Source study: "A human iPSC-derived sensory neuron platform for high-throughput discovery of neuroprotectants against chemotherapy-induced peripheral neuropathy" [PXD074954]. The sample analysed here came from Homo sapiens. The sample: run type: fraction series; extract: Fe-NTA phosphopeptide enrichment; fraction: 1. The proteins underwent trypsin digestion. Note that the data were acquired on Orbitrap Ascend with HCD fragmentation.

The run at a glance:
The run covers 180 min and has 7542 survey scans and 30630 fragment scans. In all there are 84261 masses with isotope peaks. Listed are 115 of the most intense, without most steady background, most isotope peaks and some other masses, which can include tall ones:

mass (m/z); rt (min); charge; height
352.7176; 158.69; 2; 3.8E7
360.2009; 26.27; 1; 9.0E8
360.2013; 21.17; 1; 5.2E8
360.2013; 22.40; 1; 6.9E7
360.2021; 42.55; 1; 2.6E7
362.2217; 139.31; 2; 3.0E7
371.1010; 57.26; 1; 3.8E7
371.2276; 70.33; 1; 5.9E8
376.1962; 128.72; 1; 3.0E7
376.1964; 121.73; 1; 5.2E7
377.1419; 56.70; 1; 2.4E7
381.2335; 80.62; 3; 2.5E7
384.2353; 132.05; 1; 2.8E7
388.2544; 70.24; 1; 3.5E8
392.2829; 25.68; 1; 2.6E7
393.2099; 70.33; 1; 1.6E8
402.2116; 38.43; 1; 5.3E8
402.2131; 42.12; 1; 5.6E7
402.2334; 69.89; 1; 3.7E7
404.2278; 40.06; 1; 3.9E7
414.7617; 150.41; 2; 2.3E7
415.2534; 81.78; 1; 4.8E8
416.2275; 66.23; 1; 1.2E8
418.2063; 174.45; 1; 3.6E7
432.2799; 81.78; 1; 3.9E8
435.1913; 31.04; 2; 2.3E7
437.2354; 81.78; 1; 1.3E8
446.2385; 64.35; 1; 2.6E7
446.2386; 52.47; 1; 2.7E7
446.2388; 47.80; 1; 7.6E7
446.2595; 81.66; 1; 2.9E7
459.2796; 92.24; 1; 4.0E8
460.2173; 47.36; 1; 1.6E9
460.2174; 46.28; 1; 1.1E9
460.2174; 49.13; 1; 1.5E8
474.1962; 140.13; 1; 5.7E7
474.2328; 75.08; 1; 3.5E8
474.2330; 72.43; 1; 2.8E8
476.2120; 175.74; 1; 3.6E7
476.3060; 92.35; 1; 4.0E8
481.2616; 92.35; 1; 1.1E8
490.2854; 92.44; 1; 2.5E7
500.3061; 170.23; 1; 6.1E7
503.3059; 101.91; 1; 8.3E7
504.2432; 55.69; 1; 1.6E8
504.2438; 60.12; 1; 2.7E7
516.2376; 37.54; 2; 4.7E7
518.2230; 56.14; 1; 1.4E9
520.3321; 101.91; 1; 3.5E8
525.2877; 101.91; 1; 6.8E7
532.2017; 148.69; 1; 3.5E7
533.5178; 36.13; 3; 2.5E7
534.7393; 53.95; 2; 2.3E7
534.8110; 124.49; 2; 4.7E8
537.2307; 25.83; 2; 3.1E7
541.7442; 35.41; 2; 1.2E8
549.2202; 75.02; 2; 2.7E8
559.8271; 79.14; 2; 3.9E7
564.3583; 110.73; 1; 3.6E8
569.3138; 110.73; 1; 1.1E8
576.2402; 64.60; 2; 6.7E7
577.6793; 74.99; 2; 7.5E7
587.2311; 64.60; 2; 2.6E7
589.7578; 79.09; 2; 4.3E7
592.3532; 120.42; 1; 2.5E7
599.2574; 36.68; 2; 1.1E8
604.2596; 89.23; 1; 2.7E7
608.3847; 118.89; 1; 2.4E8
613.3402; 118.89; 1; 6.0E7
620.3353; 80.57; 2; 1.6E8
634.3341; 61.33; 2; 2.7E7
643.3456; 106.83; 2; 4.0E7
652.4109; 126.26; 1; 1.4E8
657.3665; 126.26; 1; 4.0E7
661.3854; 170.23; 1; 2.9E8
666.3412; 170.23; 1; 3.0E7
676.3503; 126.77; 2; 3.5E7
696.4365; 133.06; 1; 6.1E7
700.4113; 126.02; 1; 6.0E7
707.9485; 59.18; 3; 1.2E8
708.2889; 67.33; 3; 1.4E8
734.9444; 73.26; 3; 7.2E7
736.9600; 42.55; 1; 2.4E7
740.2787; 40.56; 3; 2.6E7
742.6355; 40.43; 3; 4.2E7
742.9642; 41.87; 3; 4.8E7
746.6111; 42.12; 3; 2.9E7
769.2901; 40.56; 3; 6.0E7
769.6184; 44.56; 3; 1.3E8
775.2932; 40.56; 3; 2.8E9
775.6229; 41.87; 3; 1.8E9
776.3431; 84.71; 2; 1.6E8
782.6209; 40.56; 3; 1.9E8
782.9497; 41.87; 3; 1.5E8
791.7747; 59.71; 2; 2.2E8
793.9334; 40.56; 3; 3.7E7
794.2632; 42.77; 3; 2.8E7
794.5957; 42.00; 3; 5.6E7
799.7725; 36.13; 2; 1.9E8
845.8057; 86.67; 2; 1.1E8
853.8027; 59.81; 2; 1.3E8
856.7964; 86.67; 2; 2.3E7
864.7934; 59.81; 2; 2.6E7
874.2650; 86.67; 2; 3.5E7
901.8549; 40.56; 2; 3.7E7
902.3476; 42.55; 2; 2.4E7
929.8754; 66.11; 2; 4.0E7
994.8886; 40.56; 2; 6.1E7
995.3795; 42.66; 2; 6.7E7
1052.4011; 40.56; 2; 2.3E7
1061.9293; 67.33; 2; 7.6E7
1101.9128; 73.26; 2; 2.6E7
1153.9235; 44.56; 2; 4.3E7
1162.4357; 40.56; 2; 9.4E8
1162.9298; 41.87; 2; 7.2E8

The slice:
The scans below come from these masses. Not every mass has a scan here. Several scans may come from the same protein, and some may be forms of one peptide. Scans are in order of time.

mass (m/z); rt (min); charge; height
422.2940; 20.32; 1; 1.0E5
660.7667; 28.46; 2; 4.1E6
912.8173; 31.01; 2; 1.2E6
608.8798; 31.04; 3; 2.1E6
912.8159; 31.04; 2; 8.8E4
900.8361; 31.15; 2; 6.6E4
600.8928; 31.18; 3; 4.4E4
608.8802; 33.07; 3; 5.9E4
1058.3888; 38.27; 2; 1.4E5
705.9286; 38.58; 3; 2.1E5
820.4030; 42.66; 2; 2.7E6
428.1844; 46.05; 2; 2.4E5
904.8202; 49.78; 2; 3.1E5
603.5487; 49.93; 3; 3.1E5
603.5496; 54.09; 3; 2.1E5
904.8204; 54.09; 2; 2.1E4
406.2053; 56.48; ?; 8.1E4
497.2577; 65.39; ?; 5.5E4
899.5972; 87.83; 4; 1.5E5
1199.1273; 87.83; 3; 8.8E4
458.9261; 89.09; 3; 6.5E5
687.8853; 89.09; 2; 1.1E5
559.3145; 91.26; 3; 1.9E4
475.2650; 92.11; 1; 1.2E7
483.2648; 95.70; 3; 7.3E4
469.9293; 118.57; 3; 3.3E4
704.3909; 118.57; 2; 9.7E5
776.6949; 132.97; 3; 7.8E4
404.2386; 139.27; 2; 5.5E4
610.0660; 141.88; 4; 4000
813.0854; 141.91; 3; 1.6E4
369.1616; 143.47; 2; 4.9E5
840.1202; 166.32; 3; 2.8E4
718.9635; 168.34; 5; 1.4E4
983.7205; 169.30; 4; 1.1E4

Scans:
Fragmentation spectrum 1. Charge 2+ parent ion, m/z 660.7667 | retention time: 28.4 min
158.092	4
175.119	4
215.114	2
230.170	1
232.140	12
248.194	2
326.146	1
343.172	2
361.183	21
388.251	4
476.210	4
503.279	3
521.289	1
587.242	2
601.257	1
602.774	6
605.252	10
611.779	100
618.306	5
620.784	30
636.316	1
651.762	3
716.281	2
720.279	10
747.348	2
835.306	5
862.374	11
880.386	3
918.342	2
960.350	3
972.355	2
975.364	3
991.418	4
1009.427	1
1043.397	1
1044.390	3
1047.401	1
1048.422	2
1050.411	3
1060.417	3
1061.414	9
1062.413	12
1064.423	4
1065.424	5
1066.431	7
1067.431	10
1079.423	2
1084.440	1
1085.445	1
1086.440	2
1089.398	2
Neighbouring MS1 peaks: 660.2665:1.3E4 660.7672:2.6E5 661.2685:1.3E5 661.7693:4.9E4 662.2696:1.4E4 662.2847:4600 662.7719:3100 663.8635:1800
Likeliest peptide: [+304.2071]-T[+79.9663]DDEDEGR
P(correct): 99%
From: FERM, ARHGEF and pleckstrin domain-containing protein 1 (FARP1, Q9Y4F1)
Annotated peaks:
m/z 611.779: parent-H3PO4²⁺
m/z 361.183: y3
m/z 232.140: y2
m/z 862.374: b5-H3PO4
m/z 720.279: y6
m/z 605.252: y5
m/z 835.306: y7
m/z 618.306: b3-H3PO4
m/z 991.418: b6-H3PO4
m/z 158.092: y1-NH3
m/z 175.119: y1
m/z 476.210: y4
m/z 503.279: b2-H3PO4
m/z 960.350: b5
m/z 651.762: parent-H2O²⁺
m/z 747.348: b4-H3PO4
m/z 215.114: y2-NH3
m/z 343.172: y3-H2O
m/z 587.242: y5-H2O
m/z 1089.398: b6
m/z 716.281: b3
m/z 601.257: b2

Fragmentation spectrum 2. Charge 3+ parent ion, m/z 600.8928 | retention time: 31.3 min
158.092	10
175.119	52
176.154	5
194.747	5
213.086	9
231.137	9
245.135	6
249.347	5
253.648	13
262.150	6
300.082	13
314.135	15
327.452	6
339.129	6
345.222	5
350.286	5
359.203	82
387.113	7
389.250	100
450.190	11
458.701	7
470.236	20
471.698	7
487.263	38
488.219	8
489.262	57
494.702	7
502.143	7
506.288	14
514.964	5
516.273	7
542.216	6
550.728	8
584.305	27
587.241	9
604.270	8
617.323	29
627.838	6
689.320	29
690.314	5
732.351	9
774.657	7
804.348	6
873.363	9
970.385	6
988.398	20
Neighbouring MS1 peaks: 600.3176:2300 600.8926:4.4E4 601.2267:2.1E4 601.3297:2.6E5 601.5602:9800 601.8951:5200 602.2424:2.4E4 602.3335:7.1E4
Likeliest peptide: [+304.2071]-S[+79.9663]DQDS[+79.9663]DSDQPSR
P(correct): 99%
From: RNA polymerase-associated protein CTR9 homolog (CTR9, Q6PD62)
Annotated peaks:
m/z 359.203: y3
m/z 489.262: b2-H3PO4
m/z 175.119: y1
m/z 487.263: y4
m/z 617.323: b3-H3PO4
m/z 689.320: y6
m/z 988.398: y9-H3PO4
m/z 470.236: y4-NH3
m/z 158.092: y1-NH3
m/z 587.241: b2
m/z 873.363: y8-H3PO4
m/z 732.351: b4-H3PO4
m/z 494.702: y9-H3PO4²⁺
m/z 804.348: y7
m/z 262.150: y2

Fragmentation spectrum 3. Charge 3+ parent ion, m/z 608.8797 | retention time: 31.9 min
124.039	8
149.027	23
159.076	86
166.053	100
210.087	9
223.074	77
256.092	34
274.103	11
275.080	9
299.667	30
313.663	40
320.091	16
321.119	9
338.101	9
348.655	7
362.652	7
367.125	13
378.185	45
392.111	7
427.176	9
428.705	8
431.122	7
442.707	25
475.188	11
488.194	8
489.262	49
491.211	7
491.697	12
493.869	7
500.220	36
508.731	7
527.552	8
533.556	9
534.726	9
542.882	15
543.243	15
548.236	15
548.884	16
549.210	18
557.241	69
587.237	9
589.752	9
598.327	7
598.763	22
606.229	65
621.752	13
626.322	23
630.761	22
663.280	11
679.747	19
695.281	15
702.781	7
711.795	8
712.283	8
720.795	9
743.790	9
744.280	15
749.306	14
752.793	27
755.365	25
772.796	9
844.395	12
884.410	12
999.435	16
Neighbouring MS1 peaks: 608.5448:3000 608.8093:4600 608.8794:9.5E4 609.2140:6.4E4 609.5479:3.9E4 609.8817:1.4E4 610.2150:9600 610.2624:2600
Likeliest peptide: [+304.2071]-S[+79.9663]DHEEDNM[+15.9949]EDGM[+15.9949]
P(correct): 99%
From: Zinc finger E-box-binding homeobox 2 (ZEB2, O60315)
Annotated peaks:
m/z 166.053: y1
m/z 159.076: y2-CH4SO
m/z 223.074: y2
m/z 557.241: b7-H3PO4²⁺
m/z 606.229: b7²⁺
m/z 489.262: b2-H3PO4
m/z 378.185: b4-H3PO4²⁺
m/z 313.663: b3-H3PO4²⁺
m/z 500.220: b6-H3PO4²⁺
m/z 752.793: b10-H3PO4²⁺
m/z 755.365: b4-H3PO4
m/z 442.707: b5-H3PO4²⁺
m/z 626.322: b3-H3PO4
m/z 630.761: b8-H3PO4²⁺
m/z 679.747: b8²⁺
m/z 549.210: b6²⁺
m/z 999.435: b6-H3PO4
m/z 320.091: y3-H2O
m/z 695.281: b9-H3PO4²⁺
m/z 884.410: b5-H3PO4
m/z 491.697: b5²⁺
m/z 274.103: y3-CH4SO
m/z 427.176: b4²⁺
m/z 587.237: b2
m/z 338.101: y3
m/z 362.652: b3²⁺
m/z 392.111: int M[+15.9949]ED

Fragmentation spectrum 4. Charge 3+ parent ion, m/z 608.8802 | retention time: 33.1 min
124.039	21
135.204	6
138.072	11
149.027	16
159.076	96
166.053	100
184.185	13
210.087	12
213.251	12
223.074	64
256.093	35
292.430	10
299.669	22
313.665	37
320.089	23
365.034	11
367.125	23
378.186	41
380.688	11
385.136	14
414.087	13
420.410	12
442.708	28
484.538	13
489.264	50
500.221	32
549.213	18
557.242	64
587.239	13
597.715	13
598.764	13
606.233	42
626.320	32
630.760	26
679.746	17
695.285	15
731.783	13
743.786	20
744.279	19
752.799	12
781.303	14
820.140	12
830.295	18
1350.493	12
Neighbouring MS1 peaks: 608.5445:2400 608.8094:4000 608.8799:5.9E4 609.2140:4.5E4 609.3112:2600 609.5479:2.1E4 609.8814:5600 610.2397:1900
Same precursor as scan 3. Shared peaks include scan 3's b2, b6²⁺, b7²⁺, b8²⁺, y1 and y2.
Likeliest peptide: [+304.2071]-S[+79.9663]DHEEDNM[+15.9949]EDGM[+15.9949]
P(correct): 99%
From: Zinc finger E-box-binding homeobox 2 (ZEB2, O60315)
Annotated peaks:
m/z 166.053: y1
m/z 159.076: y2-CH4SO
m/z 223.074: y2
m/z 557.242: b7-H3PO4²⁺
m/z 489.264: b2-H3PO4
m/z 606.233: b7²⁺
m/z 378.186: b4-H3PO4²⁺
m/z 313.665: b3-H3PO4²⁺
m/z 626.320: b3-H3PO4
m/z 500.221: b6-H3PO4²⁺
m/z 442.708: b5-H3PO4²⁺
m/z 630.760: b8-H3PO4²⁺
m/z 320.089: y3-H2O
m/z 744.279: b9²⁺
m/z 830.295: b11²⁺
m/z 549.213: b6²⁺
m/z 679.746: b8²⁺
m/z 695.285: b9-H3PO4²⁺
m/z 781.303: b11-H3PO4²⁺
m/z 597.715: b7-NH3²⁺
m/z 587.239: b2
m/z 752.799: b10-H3PO4²⁺

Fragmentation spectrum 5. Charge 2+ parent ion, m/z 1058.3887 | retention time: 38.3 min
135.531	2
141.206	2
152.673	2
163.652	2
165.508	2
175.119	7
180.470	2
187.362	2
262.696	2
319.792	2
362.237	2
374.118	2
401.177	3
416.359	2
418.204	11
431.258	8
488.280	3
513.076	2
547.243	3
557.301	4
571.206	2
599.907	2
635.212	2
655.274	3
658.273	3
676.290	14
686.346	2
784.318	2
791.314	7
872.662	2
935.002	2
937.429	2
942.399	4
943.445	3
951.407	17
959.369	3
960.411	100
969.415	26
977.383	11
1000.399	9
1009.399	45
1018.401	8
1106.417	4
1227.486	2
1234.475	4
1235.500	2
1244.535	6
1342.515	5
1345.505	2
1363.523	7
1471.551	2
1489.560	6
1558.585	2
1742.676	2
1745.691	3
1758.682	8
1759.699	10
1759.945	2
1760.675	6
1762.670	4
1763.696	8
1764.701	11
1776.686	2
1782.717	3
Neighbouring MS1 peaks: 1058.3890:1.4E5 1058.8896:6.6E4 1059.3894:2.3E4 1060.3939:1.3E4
Likeliest peptide: [+304.2071]-GS[+79.9663]GS[+79.9663]EQEGEDEEGGER
P(correct): 99%
From: RNA polymerase-associated protein CTR9 homolog (CTR9, Q6PD62)
Annotated peaks:
m/z 1009.399: parent-H3PO4²⁺
m/z 676.290: y6
m/z 977.383: y9
m/z 418.204: y4
m/z 431.258: b2-H3PO4
m/z 791.314: y7
m/z 1363.523: y12
m/z 175.119: y1
m/z 1489.560: y14-H3PO4
m/z 1342.515: b10-H3PO4
m/z 1106.417: y10
m/z 1234.475: y11
m/z 488.280: b3-H3PO4
m/z 658.273: y6-H2O
m/z 655.274: b4-H3PO4
m/z 547.243: y5
m/z 959.369: y9-H2O
m/z 401.177: y4-NH3
m/z 1345.505: y12-H2O
m/z 784.318: b5-H3PO4
m/z 1227.486: b9-H3PO4
m/z 362.237: b1
m/z 374.118: int EDE
m/z 1471.551: b11-H3PO4

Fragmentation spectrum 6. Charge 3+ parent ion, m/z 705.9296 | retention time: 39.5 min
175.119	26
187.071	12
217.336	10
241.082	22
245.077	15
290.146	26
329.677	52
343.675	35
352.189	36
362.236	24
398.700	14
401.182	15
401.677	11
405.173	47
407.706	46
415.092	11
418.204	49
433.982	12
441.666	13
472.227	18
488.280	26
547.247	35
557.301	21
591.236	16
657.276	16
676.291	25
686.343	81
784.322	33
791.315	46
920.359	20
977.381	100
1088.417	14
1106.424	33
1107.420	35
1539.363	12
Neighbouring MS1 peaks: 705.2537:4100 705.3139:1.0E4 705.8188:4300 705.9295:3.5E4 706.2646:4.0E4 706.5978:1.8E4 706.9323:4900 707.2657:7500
Same neutral mass as scan 5, at another charge. Recurring here: scan 5's b1, y1, y4, y5, y6, y7, y9 and y10.
Likeliest peptide: [+304.2071]-GS[+79.9663]GS[+79.9663]EQEGEDEEGGER
P(correct): 99%
From: RNA polymerase-associated protein CTR9 homolog (CTR9, Q6PD62)
Annotated peaks:
m/z 977.381: y9
m/z 418.204: y4
m/z 791.315: y7
m/z 1107.420: y10 M+1
m/z 547.247: y5
m/z 784.322: b5-H3PO4
m/z 1106.424: y10
m/z 175.119: y1
m/z 488.280: b3-H3PO4
m/z 676.291: y6
m/z 362.236: b1
m/z 920.359: y8
m/z 245.077: int ED
m/z 401.182: y4-NH3
m/z 1088.417: y10-H2O
m/z 187.071: int EG

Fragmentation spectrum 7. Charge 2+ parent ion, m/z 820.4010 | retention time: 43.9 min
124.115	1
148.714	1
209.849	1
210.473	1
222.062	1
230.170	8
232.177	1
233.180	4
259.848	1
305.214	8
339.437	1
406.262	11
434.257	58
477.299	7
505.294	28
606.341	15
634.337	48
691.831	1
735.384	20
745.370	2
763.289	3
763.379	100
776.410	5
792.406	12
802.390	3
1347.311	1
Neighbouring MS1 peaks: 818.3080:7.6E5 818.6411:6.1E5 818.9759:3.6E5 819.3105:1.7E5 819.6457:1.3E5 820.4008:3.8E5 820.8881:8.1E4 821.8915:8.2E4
Likeliest peptide: no peptide assigned

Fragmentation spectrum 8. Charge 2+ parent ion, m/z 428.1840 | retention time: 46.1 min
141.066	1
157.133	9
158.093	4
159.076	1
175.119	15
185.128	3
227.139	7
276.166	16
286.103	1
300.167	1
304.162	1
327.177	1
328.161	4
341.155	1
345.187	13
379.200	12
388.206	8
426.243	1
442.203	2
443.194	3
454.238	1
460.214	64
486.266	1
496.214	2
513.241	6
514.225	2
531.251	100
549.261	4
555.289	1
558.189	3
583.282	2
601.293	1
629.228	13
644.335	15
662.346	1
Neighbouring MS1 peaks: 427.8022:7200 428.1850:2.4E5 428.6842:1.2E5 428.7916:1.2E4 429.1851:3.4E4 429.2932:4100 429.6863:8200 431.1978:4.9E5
Likeliest peptide: [+42.0106]-ALADS[+79.9663]TR
P(correct): 95%
From: BTB/POZ domain-containing protein KCTD12 (KCTD12, Q96CX2)
Annotated peaks:
m/z 531.251: y5-H3PO4
m/z 460.214: y4-H3PO4
m/z 276.166: y2
m/z 644.335: y6-H3PO4
m/z 175.119: y1
m/z 345.187: y3-H3PO4
m/z 629.228: y5
m/z 157.133: int LA-CO
m/z 227.139: b2
m/z 158.093: y1-NH3
m/z 185.128: int LA
m/z 558.189: y4

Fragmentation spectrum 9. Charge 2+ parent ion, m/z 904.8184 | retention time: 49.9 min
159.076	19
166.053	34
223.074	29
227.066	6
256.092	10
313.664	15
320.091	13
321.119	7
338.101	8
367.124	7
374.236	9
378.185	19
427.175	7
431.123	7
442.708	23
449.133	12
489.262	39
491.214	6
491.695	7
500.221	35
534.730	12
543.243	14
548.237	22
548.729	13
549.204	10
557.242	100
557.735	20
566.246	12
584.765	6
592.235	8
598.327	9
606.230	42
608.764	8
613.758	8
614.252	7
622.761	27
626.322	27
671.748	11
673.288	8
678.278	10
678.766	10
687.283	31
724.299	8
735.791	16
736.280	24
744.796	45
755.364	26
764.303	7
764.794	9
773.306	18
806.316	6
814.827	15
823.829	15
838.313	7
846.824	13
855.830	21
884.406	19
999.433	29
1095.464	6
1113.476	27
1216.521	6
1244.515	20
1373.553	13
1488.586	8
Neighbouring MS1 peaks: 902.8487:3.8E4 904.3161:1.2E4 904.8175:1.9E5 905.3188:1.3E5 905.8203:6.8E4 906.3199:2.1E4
Against scan 3, the neutral mass is about 16.00 Da lighter. The peaks in common include that scan's b6²⁺, b7²⁺, y1, y2 and y3. Moved by the same mass, divided by the ion's charge: scan 3's b8²⁺ to 671.748.
Likeliest peptide: [+304.2071]-S[+79.9663]DHEEDNMEDGM[+15.9949]
P(correct): 99%
From: Zinc finger E-box-binding homeobox 2 (ZEB2, O60315)
Annotated peaks:
m/z 557.242: b7-H3PO4²⁺
m/z 744.796: b10-H3PO4²⁺
m/z 606.230: b7²⁺
m/z 489.262: b2-H3PO4
m/z 500.221: b6-H3PO4²⁺
m/z 166.053: y1
m/z 687.283: b9-H3PO4²⁺
m/z 223.074: y2
m/z 999.433: b6-H3PO4
m/z 626.322: b3-H3PO4
m/z 1113.476: b7-H3PO4
m/z 622.761: b8-H3PO4²⁺
m/z 755.364: b4-H3PO4
m/z 855.830: parent-H3PO4²⁺
m/z 1244.515: b8-H3PO4
m/z 159.076: y2-CH4SO
m/z 884.406: b5-H3PO4
m/z 773.306: b11-H3PO4²⁺
m/z 1373.553: b9-H3PO4
m/z 320.091: y3-H2O
m/z 449.133: y4-H2O
m/z 671.748: b8²⁺
m/z 549.204: b6²⁺
m/z 724.299: b3
m/z 338.101: y3
m/z 1488.586: b10-H3PO4

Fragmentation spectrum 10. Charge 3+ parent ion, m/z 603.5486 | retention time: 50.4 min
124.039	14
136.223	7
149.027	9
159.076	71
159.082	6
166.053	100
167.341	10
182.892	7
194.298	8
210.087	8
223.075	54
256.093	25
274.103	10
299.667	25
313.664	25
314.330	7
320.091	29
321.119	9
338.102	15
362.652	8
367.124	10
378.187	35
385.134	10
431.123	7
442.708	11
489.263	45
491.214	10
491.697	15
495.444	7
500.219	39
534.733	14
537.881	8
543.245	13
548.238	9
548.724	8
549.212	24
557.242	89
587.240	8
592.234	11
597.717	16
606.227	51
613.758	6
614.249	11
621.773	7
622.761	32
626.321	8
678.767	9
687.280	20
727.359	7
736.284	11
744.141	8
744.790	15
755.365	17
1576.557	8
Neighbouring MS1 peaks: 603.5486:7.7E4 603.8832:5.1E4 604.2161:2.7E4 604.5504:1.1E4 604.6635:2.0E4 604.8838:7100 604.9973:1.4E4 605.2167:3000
The same neutral mass as scan 9, at another charge and at about the same time. Recurring here: that scan's b6²⁺, b7²⁺, y1, y2 and y3.
Likeliest peptide: [+304.2071]-S[+79.9663]DHEEDNMEDGM[+15.9949]
P(correct): 99%
From: Zinc finger E-box-binding homeobox 2 (ZEB2, O60315)
Annotated peaks:
m/z 166.053: y1
m/z 557.242: b7-H3PO4²⁺
m/z 159.076: y2-CH4SO
m/z 223.075: y2
m/z 606.227: b7²⁺
m/z 489.263: b2-H3PO4
m/z 500.219: b6-H3PO4²⁺
m/z 378.187: b4-H3PO4²⁺
m/z 622.761: b8-H3PO4²⁺
m/z 320.091: y3-H2O
m/z 313.664: b3-H3PO4²⁺
m/z 549.212: b6²⁺
m/z 687.280: b9-H3PO4²⁺
m/z 755.365: b4-H3PO4
m/z 597.717: b7-NH3²⁺
m/z 338.102: y3
m/z 491.697: b5²⁺
m/z 744.790: b10-H3PO4²⁺
m/z 442.708: b5-H3PO4²⁺
m/z 736.284: b9²⁺
m/z 274.103: y3-CH4SO
m/z 587.240: b2
m/z 362.652: b3²⁺
m/z 626.321: b3-H3PO4

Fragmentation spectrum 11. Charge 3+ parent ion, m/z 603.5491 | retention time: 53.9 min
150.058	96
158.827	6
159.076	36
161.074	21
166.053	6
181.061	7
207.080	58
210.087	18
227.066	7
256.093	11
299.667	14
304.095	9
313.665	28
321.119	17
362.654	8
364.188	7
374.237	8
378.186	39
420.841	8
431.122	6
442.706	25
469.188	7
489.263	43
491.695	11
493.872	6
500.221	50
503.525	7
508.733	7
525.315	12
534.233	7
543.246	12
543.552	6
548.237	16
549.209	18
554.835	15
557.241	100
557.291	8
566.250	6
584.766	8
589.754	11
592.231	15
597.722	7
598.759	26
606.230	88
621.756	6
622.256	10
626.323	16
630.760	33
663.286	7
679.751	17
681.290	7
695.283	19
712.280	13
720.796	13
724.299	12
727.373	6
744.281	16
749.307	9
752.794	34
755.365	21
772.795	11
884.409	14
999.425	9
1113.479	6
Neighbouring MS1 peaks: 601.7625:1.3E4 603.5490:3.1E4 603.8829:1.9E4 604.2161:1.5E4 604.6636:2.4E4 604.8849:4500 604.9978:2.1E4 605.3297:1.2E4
Same precursor as scan 10, but 4 min later. A modification may sit on another residue here, which would move the fragments between the two sites. Shared peaks include that scan's b3²⁺, b5²⁺, b6²⁺ and b7²⁺.
Likeliest peptide: [+304.2071]-S[+79.9663]DHEEDNM[+15.9949]EDGM
P(correct): 99%
From: Zinc finger E-box-binding homeobox 2 (ZEB2, O60315)
Annotated peaks:
m/z 557.241: b7-H3PO4²⁺
m/z 150.058: y1
m/z 606.230: b7²⁺
m/z 207.080: y2
m/z 500.221: b6-H3PO4²⁺
m/z 489.263: b2-H3PO4
m/z 378.186: b4-H3PO4²⁺
m/z 752.794: b10-H3PO4²⁺
m/z 630.760: b8-H3PO4²⁺
m/z 313.665: b3-H3PO4²⁺
m/z 442.706: b5-H3PO4²⁺
m/z 755.365: b4-H3PO4
m/z 695.283: b9-H3PO4²⁺
m/z 549.209: b6²⁺
m/z 679.751: b8²⁺
m/z 626.323: b3-H3PO4
m/z 884.409: b5-H3PO4
m/z 724.299: b3
m/z 491.695: b5²⁺
m/z 999.425: b6-H3PO4
m/z 304.095: y3-H2O
m/z 362.654: b3²⁺
m/z 597.722: b7-NH3²⁺
m/z 1113.479: b7-H3PO4

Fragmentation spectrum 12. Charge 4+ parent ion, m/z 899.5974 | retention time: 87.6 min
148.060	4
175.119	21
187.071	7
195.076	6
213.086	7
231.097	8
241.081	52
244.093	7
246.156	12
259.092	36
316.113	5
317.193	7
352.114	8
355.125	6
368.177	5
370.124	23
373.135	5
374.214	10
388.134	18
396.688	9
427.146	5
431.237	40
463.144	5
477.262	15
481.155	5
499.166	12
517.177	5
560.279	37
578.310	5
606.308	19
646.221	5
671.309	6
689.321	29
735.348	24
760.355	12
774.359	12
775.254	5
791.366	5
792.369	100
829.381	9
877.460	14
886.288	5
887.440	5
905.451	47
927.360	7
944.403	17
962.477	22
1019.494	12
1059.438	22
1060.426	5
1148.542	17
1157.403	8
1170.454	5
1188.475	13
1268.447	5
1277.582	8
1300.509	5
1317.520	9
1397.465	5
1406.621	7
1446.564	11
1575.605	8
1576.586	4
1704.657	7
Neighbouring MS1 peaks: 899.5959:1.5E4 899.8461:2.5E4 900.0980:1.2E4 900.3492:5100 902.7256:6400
Likeliest peptide: [+304.2071]-GDEEGLGGEEEEEEEEEEEDDS[+79.9663]AEEGGAAR
P(correct): 99%
From: Lysine-specific demethylase 2A (KDM2A, Q9Y2K7)
Annotated peaks:
m/z 792.369: b5
m/z 241.081: int EE-H2O
m/z 905.451: b6
m/z 431.237: y5
m/z 560.279: y6
m/z 259.092: int EE
m/z 689.321: y7
m/z 735.348: b4
m/z 370.124: int EEE-H2O
m/z 1059.438: y11-H3PO4
m/z 962.477: b7
m/z 175.119: y1
m/z 606.308: b3
m/z 388.134: int EEE
m/z 944.403: y10-H3PO4
m/z 1148.542: b9
m/z 477.262: b2
m/z 877.460: a6
m/z 1188.475: y12-H3PO4
m/z 246.156: y2
m/z 1019.494: b8
m/z 760.355: y8
m/z 774.359: b5-H2O
m/z 1446.564: y14-H3PO4
m/z 374.214: y4
m/z 829.381: y9-H3PO4
m/z 1317.520: y13-H3PO4
m/z 1575.605: y15-H3PO4
m/z 1157.403: y11
m/z 1277.582: b10
m/z 231.097: int EE-CO
m/z 1704.657: y16-H3PO4
m/z 317.193: y3
m/z 244.093: int GGE
m/z 1406.621: b11
m/z 927.360: y9
m/z 187.071: int EG
m/z 671.309: y7-H2O
m/z 578.310: a3
m/z 887.440: b6-H2O
m/z 316.113: int EEG
m/z 1268.447: y12-H2O
m/z 517.177: int EEEE
m/z 373.135: int GGEE

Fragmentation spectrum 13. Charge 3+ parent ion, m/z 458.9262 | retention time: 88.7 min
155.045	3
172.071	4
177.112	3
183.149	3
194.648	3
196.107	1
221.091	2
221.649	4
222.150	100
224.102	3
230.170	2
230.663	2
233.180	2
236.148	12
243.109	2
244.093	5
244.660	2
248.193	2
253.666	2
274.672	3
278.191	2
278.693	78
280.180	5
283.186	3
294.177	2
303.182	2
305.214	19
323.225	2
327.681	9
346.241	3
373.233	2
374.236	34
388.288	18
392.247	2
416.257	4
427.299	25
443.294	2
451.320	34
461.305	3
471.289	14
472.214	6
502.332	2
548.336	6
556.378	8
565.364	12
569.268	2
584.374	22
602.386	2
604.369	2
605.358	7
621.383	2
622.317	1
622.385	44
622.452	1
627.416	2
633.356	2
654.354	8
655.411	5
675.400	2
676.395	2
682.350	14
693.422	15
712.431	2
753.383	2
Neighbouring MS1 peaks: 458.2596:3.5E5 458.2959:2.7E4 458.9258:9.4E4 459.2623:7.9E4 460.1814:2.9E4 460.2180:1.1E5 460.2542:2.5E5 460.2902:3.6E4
Likeliest peptide: [+304.2071]-S[+79.9663]PLAGNK[+304.2071]
P(correct): 99%
From: Lysine-specific demethylase PHF2 (PHF2, O75151)
Annotated peaks:
m/z 622.385: y3
m/z 451.320: y1
m/z 584.374: b3-H3PO4
m/z 305.214: cleaved tag
m/z 693.422: y4
m/z 471.289: b2-H3PO4
m/z 682.350: b3
m/z 565.364: y2
m/z 654.354: a3
m/z 605.358: y3-NH3
m/z 472.214: b1
m/z 548.336: y2-NH3
m/z 655.411: b4-H3PO4
m/z 274.672: y2-NH3²⁺
m/z 283.186: y2²⁺
m/z 676.395: y4-NH3
m/z 303.182: y3-NH3²⁺
m/z 569.268: b2
m/z 243.109: int AGN
m/z 753.383: b4
m/z 712.431: b5-H3PO4

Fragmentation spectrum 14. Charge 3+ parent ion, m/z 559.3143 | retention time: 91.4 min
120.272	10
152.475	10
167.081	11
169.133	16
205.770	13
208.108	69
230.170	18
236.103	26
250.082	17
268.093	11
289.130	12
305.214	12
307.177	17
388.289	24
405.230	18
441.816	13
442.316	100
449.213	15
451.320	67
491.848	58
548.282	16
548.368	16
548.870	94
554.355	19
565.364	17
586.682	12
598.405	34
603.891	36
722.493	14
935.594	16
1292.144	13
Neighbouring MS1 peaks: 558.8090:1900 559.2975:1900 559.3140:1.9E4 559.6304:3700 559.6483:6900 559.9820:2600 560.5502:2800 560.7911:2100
Likeliest peptide: [+42.0106]-SSS[+79.9663]PVNVK[+304.2071]K[+304.2071]
P(correct): 75%
Runners-up: [+42.0106]-SS[+79.9663]SPVNVK[+304.2071]K[+304.2071], probability 15%; [+42.0106]-S[+79.9663]SSPVNVK[+304.2071]K[+304.2071], probability 10%
From: Heterogeneous nuclear ribonucleoprotein U (HNRNPU, Q00839)
Annotated peaks, assuming the first:
m/z 442.316: y2²⁺
m/z 548.870: y4²⁺
m/z 451.320: y1
m/z 491.848: y3²⁺
m/z 598.405: y5²⁺
m/z 305.214: cleaved tag

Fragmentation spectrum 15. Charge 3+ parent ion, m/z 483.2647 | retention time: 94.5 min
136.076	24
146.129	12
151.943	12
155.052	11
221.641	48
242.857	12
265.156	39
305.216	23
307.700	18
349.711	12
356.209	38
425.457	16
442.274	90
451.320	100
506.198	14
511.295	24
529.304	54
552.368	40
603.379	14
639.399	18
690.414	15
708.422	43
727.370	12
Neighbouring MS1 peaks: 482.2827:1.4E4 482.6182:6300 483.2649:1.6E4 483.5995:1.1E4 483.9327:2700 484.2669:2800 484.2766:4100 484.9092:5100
Likeliest peptide: [+304.2071]-HSLS[+79.9663]STK[+304.2071]
P(correct): 98%
From: Huntingtin (HTT, P42858)
Annotated peaks:
m/z 451.320: y1
m/z 442.274: b1
m/z 529.304: b2
m/z 221.641: b1²⁺
m/z 708.422: y4-H3PO4
m/z 552.368: y2
m/z 265.156: b2²⁺
m/z 356.209: b4-H3PO4²⁺
m/z 511.295: b2-H2O
m/z 305.216: cleaved tag
m/z 639.399: y3

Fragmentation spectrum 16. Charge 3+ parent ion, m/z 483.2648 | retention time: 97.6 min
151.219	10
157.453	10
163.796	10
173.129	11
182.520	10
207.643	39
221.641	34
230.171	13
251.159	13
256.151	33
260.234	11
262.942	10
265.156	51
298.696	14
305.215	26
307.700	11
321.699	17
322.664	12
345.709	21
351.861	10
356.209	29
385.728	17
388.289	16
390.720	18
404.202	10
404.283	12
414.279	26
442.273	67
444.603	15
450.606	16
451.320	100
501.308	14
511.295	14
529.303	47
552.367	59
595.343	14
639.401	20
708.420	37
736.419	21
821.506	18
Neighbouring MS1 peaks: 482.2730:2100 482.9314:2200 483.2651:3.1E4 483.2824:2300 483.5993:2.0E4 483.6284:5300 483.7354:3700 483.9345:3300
Same precursor as scan 15, but 3 min later. Shared peaks include that scan's b1, b1²⁺, b2, b2²⁺, y1, y2 and y3.
Likeliest peptide: [+304.2071]-HSLS[+79.9663]STK[+304.2071]
P(correct): 98%
From: Huntingtin (HTT, P42858)
Annotated peaks:
m/z 451.320: y1
m/z 442.273: b1
m/z 552.367: y2
m/z 265.156: b2²⁺
m/z 529.303: b2
m/z 708.420: y4-H3PO4
m/z 221.641: b1²⁺
m/z 256.151: b2-H2O²⁺
m/z 356.209: b4-H3PO4²⁺
m/z 414.279: a1
m/z 305.215: cleaved tag
m/z 639.401: y3
m/z 821.506: y5-H3PO4
m/z 321.699: b3²⁺
m/z 450.606: parent-H3PO4³⁺
m/z 501.308: a2
m/z 511.295: b2-H2O

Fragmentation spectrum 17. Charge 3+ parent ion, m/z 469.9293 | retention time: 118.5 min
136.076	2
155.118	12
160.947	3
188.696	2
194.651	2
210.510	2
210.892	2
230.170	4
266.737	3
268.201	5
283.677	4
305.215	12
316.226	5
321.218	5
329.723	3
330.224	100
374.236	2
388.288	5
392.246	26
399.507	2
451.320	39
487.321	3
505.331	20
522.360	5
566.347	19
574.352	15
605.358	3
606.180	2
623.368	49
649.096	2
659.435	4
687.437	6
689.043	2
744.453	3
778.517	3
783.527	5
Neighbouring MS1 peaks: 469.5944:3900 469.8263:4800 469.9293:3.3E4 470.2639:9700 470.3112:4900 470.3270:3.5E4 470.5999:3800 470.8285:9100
Likeliest peptide: [+304.2071]-SLS[+79.9663]LGDK[+304.2071]
P(correct): 99%
From: Synergin gamma (SYNRG, Q9UMZ2)
Annotated peaks:
m/z 623.368: y3
m/z 451.320: y1
m/z 392.246: b1
m/z 505.331: b2
m/z 566.347: y2
m/z 574.352: b3-H3PO4
m/z 305.215: cleaved tag
m/z 687.437: b4-H3PO4
m/z 283.677: y2²⁺
m/z 487.321: b2-H2O
m/z 744.453: b5-H3PO4
m/z 605.358: y3-H2O

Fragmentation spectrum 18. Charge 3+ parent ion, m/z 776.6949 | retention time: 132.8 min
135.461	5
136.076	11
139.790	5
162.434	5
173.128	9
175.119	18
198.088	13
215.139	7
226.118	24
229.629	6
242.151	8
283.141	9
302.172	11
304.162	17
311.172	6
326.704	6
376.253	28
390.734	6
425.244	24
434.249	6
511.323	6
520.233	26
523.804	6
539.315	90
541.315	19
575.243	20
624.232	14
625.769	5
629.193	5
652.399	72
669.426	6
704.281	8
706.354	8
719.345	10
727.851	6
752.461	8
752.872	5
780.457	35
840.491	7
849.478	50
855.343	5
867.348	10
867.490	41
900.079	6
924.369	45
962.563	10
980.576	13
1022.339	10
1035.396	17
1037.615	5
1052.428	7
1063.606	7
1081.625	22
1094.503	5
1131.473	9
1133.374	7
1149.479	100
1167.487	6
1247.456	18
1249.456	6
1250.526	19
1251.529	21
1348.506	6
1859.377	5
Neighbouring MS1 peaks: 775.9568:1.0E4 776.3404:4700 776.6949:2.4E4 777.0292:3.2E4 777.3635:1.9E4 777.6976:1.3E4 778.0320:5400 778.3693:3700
Likeliest peptide: [+304.2071]-AYLQSITPQGYS[+79.9663]DSEER
P(correct): 98%
From: Zinc finger E-box-binding homeobox 2 (ZEB2, O60315)
Annotated peaks:
m/z 1149.479: y10-H3PO4
m/z 539.315: b2
m/z 652.399: b3
m/z 849.478: b5-H2O
m/z 924.369: y8-H3PO4
m/z 867.490: b5
m/z 780.457: b4
m/z 376.253: b1
m/z 520.233: y4
m/z 226.118: int PQ
m/z 1081.625: b7
m/z 1251.529: y11-H3PO4 M+1
m/z 575.243: y10-H3PO4²⁺
m/z 1250.526: y11-H3PO4
m/z 175.119: y1
m/z 1247.456: y10
m/z 304.162: y2
m/z 624.232: y10²⁺
m/z 980.576: b6
m/z 302.172: int SIT
m/z 136.076: imm Y
m/z 1022.339: y8
m/z 962.563: b6-H2O
m/z 867.348: y7-H3PO4
m/z 283.141: int PQG
m/z 242.151: int LQ
m/z 752.461: a4
m/z 704.281: y6-H3PO4
m/z 1063.606: b7-H2O
m/z 215.139: int IT
m/z 1133.374: y9-NH3
m/z 1052.428: y9-H3PO4
m/z 1348.506: y11
m/z 511.323: a2
m/z 625.769: y11-H3PO4²⁺

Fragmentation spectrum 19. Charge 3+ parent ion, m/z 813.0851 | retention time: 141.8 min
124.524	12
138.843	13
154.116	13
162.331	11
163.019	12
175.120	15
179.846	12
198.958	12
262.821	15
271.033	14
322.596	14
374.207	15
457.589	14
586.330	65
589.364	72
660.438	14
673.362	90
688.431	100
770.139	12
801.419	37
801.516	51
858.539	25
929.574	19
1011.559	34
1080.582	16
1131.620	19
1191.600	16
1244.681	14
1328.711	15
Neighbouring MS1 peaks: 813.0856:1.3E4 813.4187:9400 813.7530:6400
Likeliest peptide: [+304.2071]-GLNVIGASDQS[+79.9663]PLQSPSNLR
P(correct): 98%
From: Pleckstrin homology domain-containing family A member 5 (PLEKHA5, Q9HAU0)
Annotated peaks:
m/z 688.431: b4
m/z 673.362: y6
m/z 589.364: b3
m/z 586.330: y5
m/z 801.516: b5
m/z 801.419: y7
m/z 1011.559: y9
m/z 858.539: b6
m/z 929.574: b7
m/z 1080.582: y10-H3PO4
m/z 175.120: y1
m/z 1328.711: b11-H3PO4
m/z 660.438: a4

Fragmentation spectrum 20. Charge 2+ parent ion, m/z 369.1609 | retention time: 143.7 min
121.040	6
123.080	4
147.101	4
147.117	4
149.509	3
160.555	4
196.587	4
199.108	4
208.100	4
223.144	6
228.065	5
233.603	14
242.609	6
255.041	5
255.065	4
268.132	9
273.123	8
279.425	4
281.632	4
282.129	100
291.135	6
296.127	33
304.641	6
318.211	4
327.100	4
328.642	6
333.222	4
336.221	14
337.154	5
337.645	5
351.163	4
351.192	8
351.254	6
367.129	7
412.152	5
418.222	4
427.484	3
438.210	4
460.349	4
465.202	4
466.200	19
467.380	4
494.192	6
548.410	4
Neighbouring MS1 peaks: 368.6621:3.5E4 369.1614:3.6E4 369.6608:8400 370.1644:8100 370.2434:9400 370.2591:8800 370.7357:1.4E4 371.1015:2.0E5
Likeliest peptide: none found

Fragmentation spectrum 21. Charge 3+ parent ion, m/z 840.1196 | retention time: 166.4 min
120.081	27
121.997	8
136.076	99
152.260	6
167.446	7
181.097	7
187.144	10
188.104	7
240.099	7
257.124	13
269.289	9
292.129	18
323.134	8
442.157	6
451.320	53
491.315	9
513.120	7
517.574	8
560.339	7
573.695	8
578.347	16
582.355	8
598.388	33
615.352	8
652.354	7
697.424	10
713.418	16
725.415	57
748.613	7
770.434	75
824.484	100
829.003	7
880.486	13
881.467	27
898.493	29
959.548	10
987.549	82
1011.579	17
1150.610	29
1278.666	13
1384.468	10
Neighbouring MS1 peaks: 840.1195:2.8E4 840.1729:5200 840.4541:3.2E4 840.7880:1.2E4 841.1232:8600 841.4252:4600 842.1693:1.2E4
Likeliest peptide: [+304.2071]-SVSFVYYQQTLQGDFK[+304.2071]
P(correct): 99%
From: Junctional adhesion molecule B (JAM2, P57087)
Annotated peaks:
m/z 824.484: b5
m/z 136.076: imm Y
m/z 987.549: b6
m/z 770.434: y4
m/z 725.415: b4
m/z 451.320: y1
m/z 598.388: y2
m/z 898.493: y5
m/z 1150.610: b7
m/z 881.467: y5-NH3
m/z 120.081: imm F
m/z 292.129: int YQ
m/z 1011.579: y6
m/z 578.347: b3
m/z 713.418: y3
m/z 257.124: int QQ
m/z 880.486: y5-H2O
m/z 1278.666: b8
m/z 959.548: a6
m/z 697.424: a4
m/z 491.315: b2
m/z 560.339: b3-H2O

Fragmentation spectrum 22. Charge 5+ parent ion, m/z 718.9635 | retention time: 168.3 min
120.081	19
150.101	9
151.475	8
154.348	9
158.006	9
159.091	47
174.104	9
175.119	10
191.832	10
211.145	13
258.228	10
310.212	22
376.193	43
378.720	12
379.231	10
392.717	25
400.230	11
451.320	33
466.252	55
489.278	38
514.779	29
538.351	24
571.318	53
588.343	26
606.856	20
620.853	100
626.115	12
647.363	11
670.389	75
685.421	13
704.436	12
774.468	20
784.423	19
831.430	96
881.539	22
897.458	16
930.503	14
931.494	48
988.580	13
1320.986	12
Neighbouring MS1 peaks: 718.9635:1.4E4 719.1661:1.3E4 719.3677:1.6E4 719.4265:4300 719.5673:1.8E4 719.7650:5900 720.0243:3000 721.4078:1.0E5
Likeliest peptide: [+304.2071]-LNDHFPLVVWQTGSGTQTNM[+15.9949]NVNEVISNR
P(correct): 90%
From: Fumarate hydratase, mitochondrial (FH, P07954)
Annotated peaks:
m/z 620.853: b8²⁺
m/z 831.430: y7
m/z 670.389: b9²⁺
m/z 466.252: b5²⁺
m/z 571.318: b7²⁺
m/z 931.494: b5
m/z 159.091: imm W
m/z 376.193: y3
m/z 489.278: y4
m/z 514.779: b6²⁺
m/z 588.343: y5
m/z 392.717: b4²⁺
m/z 310.212: int PLV
m/z 120.081: imm F
m/z 784.423: b4
m/z 930.503: y8
m/z 211.145: int PL
m/z 647.363: b3
m/z 175.119: y1

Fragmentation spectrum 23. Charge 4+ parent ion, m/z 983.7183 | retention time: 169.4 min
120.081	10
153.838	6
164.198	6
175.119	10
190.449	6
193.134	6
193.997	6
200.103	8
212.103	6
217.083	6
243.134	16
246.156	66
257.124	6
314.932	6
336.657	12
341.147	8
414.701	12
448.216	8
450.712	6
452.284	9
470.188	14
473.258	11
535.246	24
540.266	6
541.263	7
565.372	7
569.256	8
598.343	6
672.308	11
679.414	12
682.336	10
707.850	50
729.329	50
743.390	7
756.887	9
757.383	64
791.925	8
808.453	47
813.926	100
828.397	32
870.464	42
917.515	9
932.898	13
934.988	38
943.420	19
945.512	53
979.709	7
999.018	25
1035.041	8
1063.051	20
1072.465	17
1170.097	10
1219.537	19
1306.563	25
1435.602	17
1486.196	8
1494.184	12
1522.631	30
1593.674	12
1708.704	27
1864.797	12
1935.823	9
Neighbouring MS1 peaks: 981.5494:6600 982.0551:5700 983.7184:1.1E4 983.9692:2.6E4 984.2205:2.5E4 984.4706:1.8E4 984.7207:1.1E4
Likeliest peptide: [+304.2071]-FLNEHPGGEEVLLEQAGVDASESFEDVGHSSDAR
P(correct): 99%
From: Cytochrome b5 type B (CYB5B, O43169)
Annotated peaks:
m/z 813.926: b12²⁺
m/z 246.156: y2
m/z 757.383: b11²⁺
m/z 945.512: b5
m/z 729.329: y7
m/z 707.850: b10²⁺
m/z 808.453: b4
m/z 870.464: b13²⁺
m/z 934.988: b14²⁺
m/z 828.397: y8
m/z 1522.631: y14
m/z 1708.704: y16
m/z 999.018: b15²⁺
m/z 1306.563: y12
m/z 535.246: y5
m/z 1063.051: b17²⁺
m/z 1219.537: y11
m/z 943.420: y9
m/z 1435.602: y13
m/z 1072.465: y10
m/z 243.134: int LE
m/z 470.188: int PGGEE
m/z 932.898: y18²⁺
m/z 414.701: y8²⁺
m/z 679.414: b3
m/z 1864.797: y18
m/z 1494.184: y29²⁺
m/z 336.657: y6²⁺
m/z 1593.674: y15
m/z 473.258: b5²⁺
m/z 672.308: y6
m/z 175.119: y1
m/z 120.081: imm F
m/z 1170.097: b19²⁺
m/z 452.284: b1
m/z 917.515: a5
m/z 1935.823: y19
m/z 569.256: int PGGEEV
m/z 200.103: int QA
m/z 341.147: int PGGE
m/z 448.216: y4
m/z 565.372: b2
m/z 212.103: int PGG
m/z 217.083: int SE
m/z 257.124: int QAG

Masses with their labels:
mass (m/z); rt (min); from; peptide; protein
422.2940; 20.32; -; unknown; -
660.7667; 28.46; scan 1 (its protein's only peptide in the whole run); [+304.2071]-T[+79.9663]DDEDEGR; FARP1 (rests on one peptide)
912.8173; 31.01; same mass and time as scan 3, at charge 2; [+304.2071]-S[+79.9663]DHEEDNM[+15.9949]EDGM[+15.9949]; ZEB2
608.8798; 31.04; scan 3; [+304.2071]-S[+79.9663]DHEEDNM[+15.9949]EDGM[+15.9949]; ZEB2
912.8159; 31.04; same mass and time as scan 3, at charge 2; [+304.2071]-S[+79.9663]DHEEDNM[+15.9949]EDGM[+15.9949]; ZEB2
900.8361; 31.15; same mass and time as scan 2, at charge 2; [+304.2071]-S[+79.9663]DQDS[+79.9663]DSDQPSR; CTR9
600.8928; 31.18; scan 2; [+304.2071]-S[+79.9663]DQDS[+79.9663]DSDQPSR; CTR9
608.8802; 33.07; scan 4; [+304.2071]-S[+79.9663]DHEEDNM[+15.9949]EDGM[+15.9949]; ZEB2
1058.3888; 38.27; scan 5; [+304.2071]-GS[+79.9663]GS[+79.9663]EQEGEDEEGGER; CTR9
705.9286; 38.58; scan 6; [+304.2071]-GS[+79.9663]GS[+79.9663]EQEGEDEEGGER; CTR9
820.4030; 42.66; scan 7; unknown; -
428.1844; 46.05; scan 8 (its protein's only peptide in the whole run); [+42.0106]-ALADS[+79.9663]TR; KCTD12 (rests on one peptide)
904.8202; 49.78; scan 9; [+304.2071]-S[+79.9663]DHEEDNMEDGM[+15.9949]; ZEB2
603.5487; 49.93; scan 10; [+304.2071]-S[+79.9663]DHEEDNMEDGM[+15.9949]; ZEB2
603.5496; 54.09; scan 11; [+304.2071]-S[+79.9663]DHEEDNM[+15.9949]EDGM; ZEB2
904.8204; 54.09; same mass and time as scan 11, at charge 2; [+304.2071]-S[+79.9663]DHEEDNM[+15.9949]EDGM; ZEB2
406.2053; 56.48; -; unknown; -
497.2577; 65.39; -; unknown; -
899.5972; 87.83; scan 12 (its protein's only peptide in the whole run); [+304.2071]-GDEEGLGGEEEEEEEEEEEDDS[+79.9663]AEEGGAAR; KDM2A (rests on one peptide)
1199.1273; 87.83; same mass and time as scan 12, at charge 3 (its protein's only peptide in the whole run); [+304.2071]-GDEEGLGGEEEEEEEEEEEDDS[+79.9663]AEEGGAAR; KDM2A (rests on one peptide)
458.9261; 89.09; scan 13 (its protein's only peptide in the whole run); [+304.2071]-S[+79.9663]PLAGNK[+304.2071]; PHF2 (rests on one peptide)
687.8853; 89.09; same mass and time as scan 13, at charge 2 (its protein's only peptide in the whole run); [+304.2071]-S[+79.9663]PLAGNK[+304.2071]; PHF2 (rests on one peptide)
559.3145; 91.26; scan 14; [+42.0106]-SSS[+79.9663]PVNVK[+304.2071]K[+304.2071] (site uncertain); HNRNPU
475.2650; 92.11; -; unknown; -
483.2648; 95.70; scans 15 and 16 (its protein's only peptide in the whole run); [+304.2071]-HSLS[+79.9663]STK[+304.2071]; HTT (rests on one peptide)
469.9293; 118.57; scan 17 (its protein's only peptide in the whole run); [+304.2071]-SLS[+79.9663]LGDK[+304.2071]; SYNRG (rests on one peptide)
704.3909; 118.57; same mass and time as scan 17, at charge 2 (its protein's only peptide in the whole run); [+304.2071]-SLS[+79.9663]LGDK[+304.2071]; SYNRG (rests on one peptide)
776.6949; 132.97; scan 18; [+304.2071]-AYLQSITPQGYS[+79.9663]DSEER; ZEB2
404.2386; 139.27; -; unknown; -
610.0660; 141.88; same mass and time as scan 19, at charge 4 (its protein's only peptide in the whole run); [+304.2071]-GLNVIGASDQS[+79.9663]PLQSPSNLR; PLEKHA5 (rests on one peptide)
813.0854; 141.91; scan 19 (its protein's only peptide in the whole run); [+304.2071]-GLNVIGASDQS[+79.9663]PLQSPSNLR; PLEKHA5 (rests on one peptide)
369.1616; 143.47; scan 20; unknown; -
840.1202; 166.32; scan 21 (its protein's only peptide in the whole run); [+304.2071]-SVSFVYYQQTLQGDFK[+304.2071]; JAM2 (rests on one peptide)
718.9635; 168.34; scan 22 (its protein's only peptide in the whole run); [+304.2071]-LNDHFPLVVWQTGSGTQTNM[+15.9949]NVNEVISNR; FH (rests on one peptide)
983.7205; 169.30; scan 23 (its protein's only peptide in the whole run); [+304.2071]-FLNEHPGGEEVLLEQAGVDASESFEDVGHSSDAR; CYB5B (rests on one peptide)

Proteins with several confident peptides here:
- Scans 2, 5 and 6: 2 peptides of RNA polymerase-associated protein CTR9 homolog (CTR9, Q6PD62). These scans cover residues 940-955 and 1081-1092 of its 1173 residues.
- Scans 3, 4, 9, 10, 11 and 18: 2 peptides of Zinc finger E-box-binding homeobox 2 (ZEB2, O60315). These scans cover residues 1111-1127 and 1203-1214 of its 1214 residues.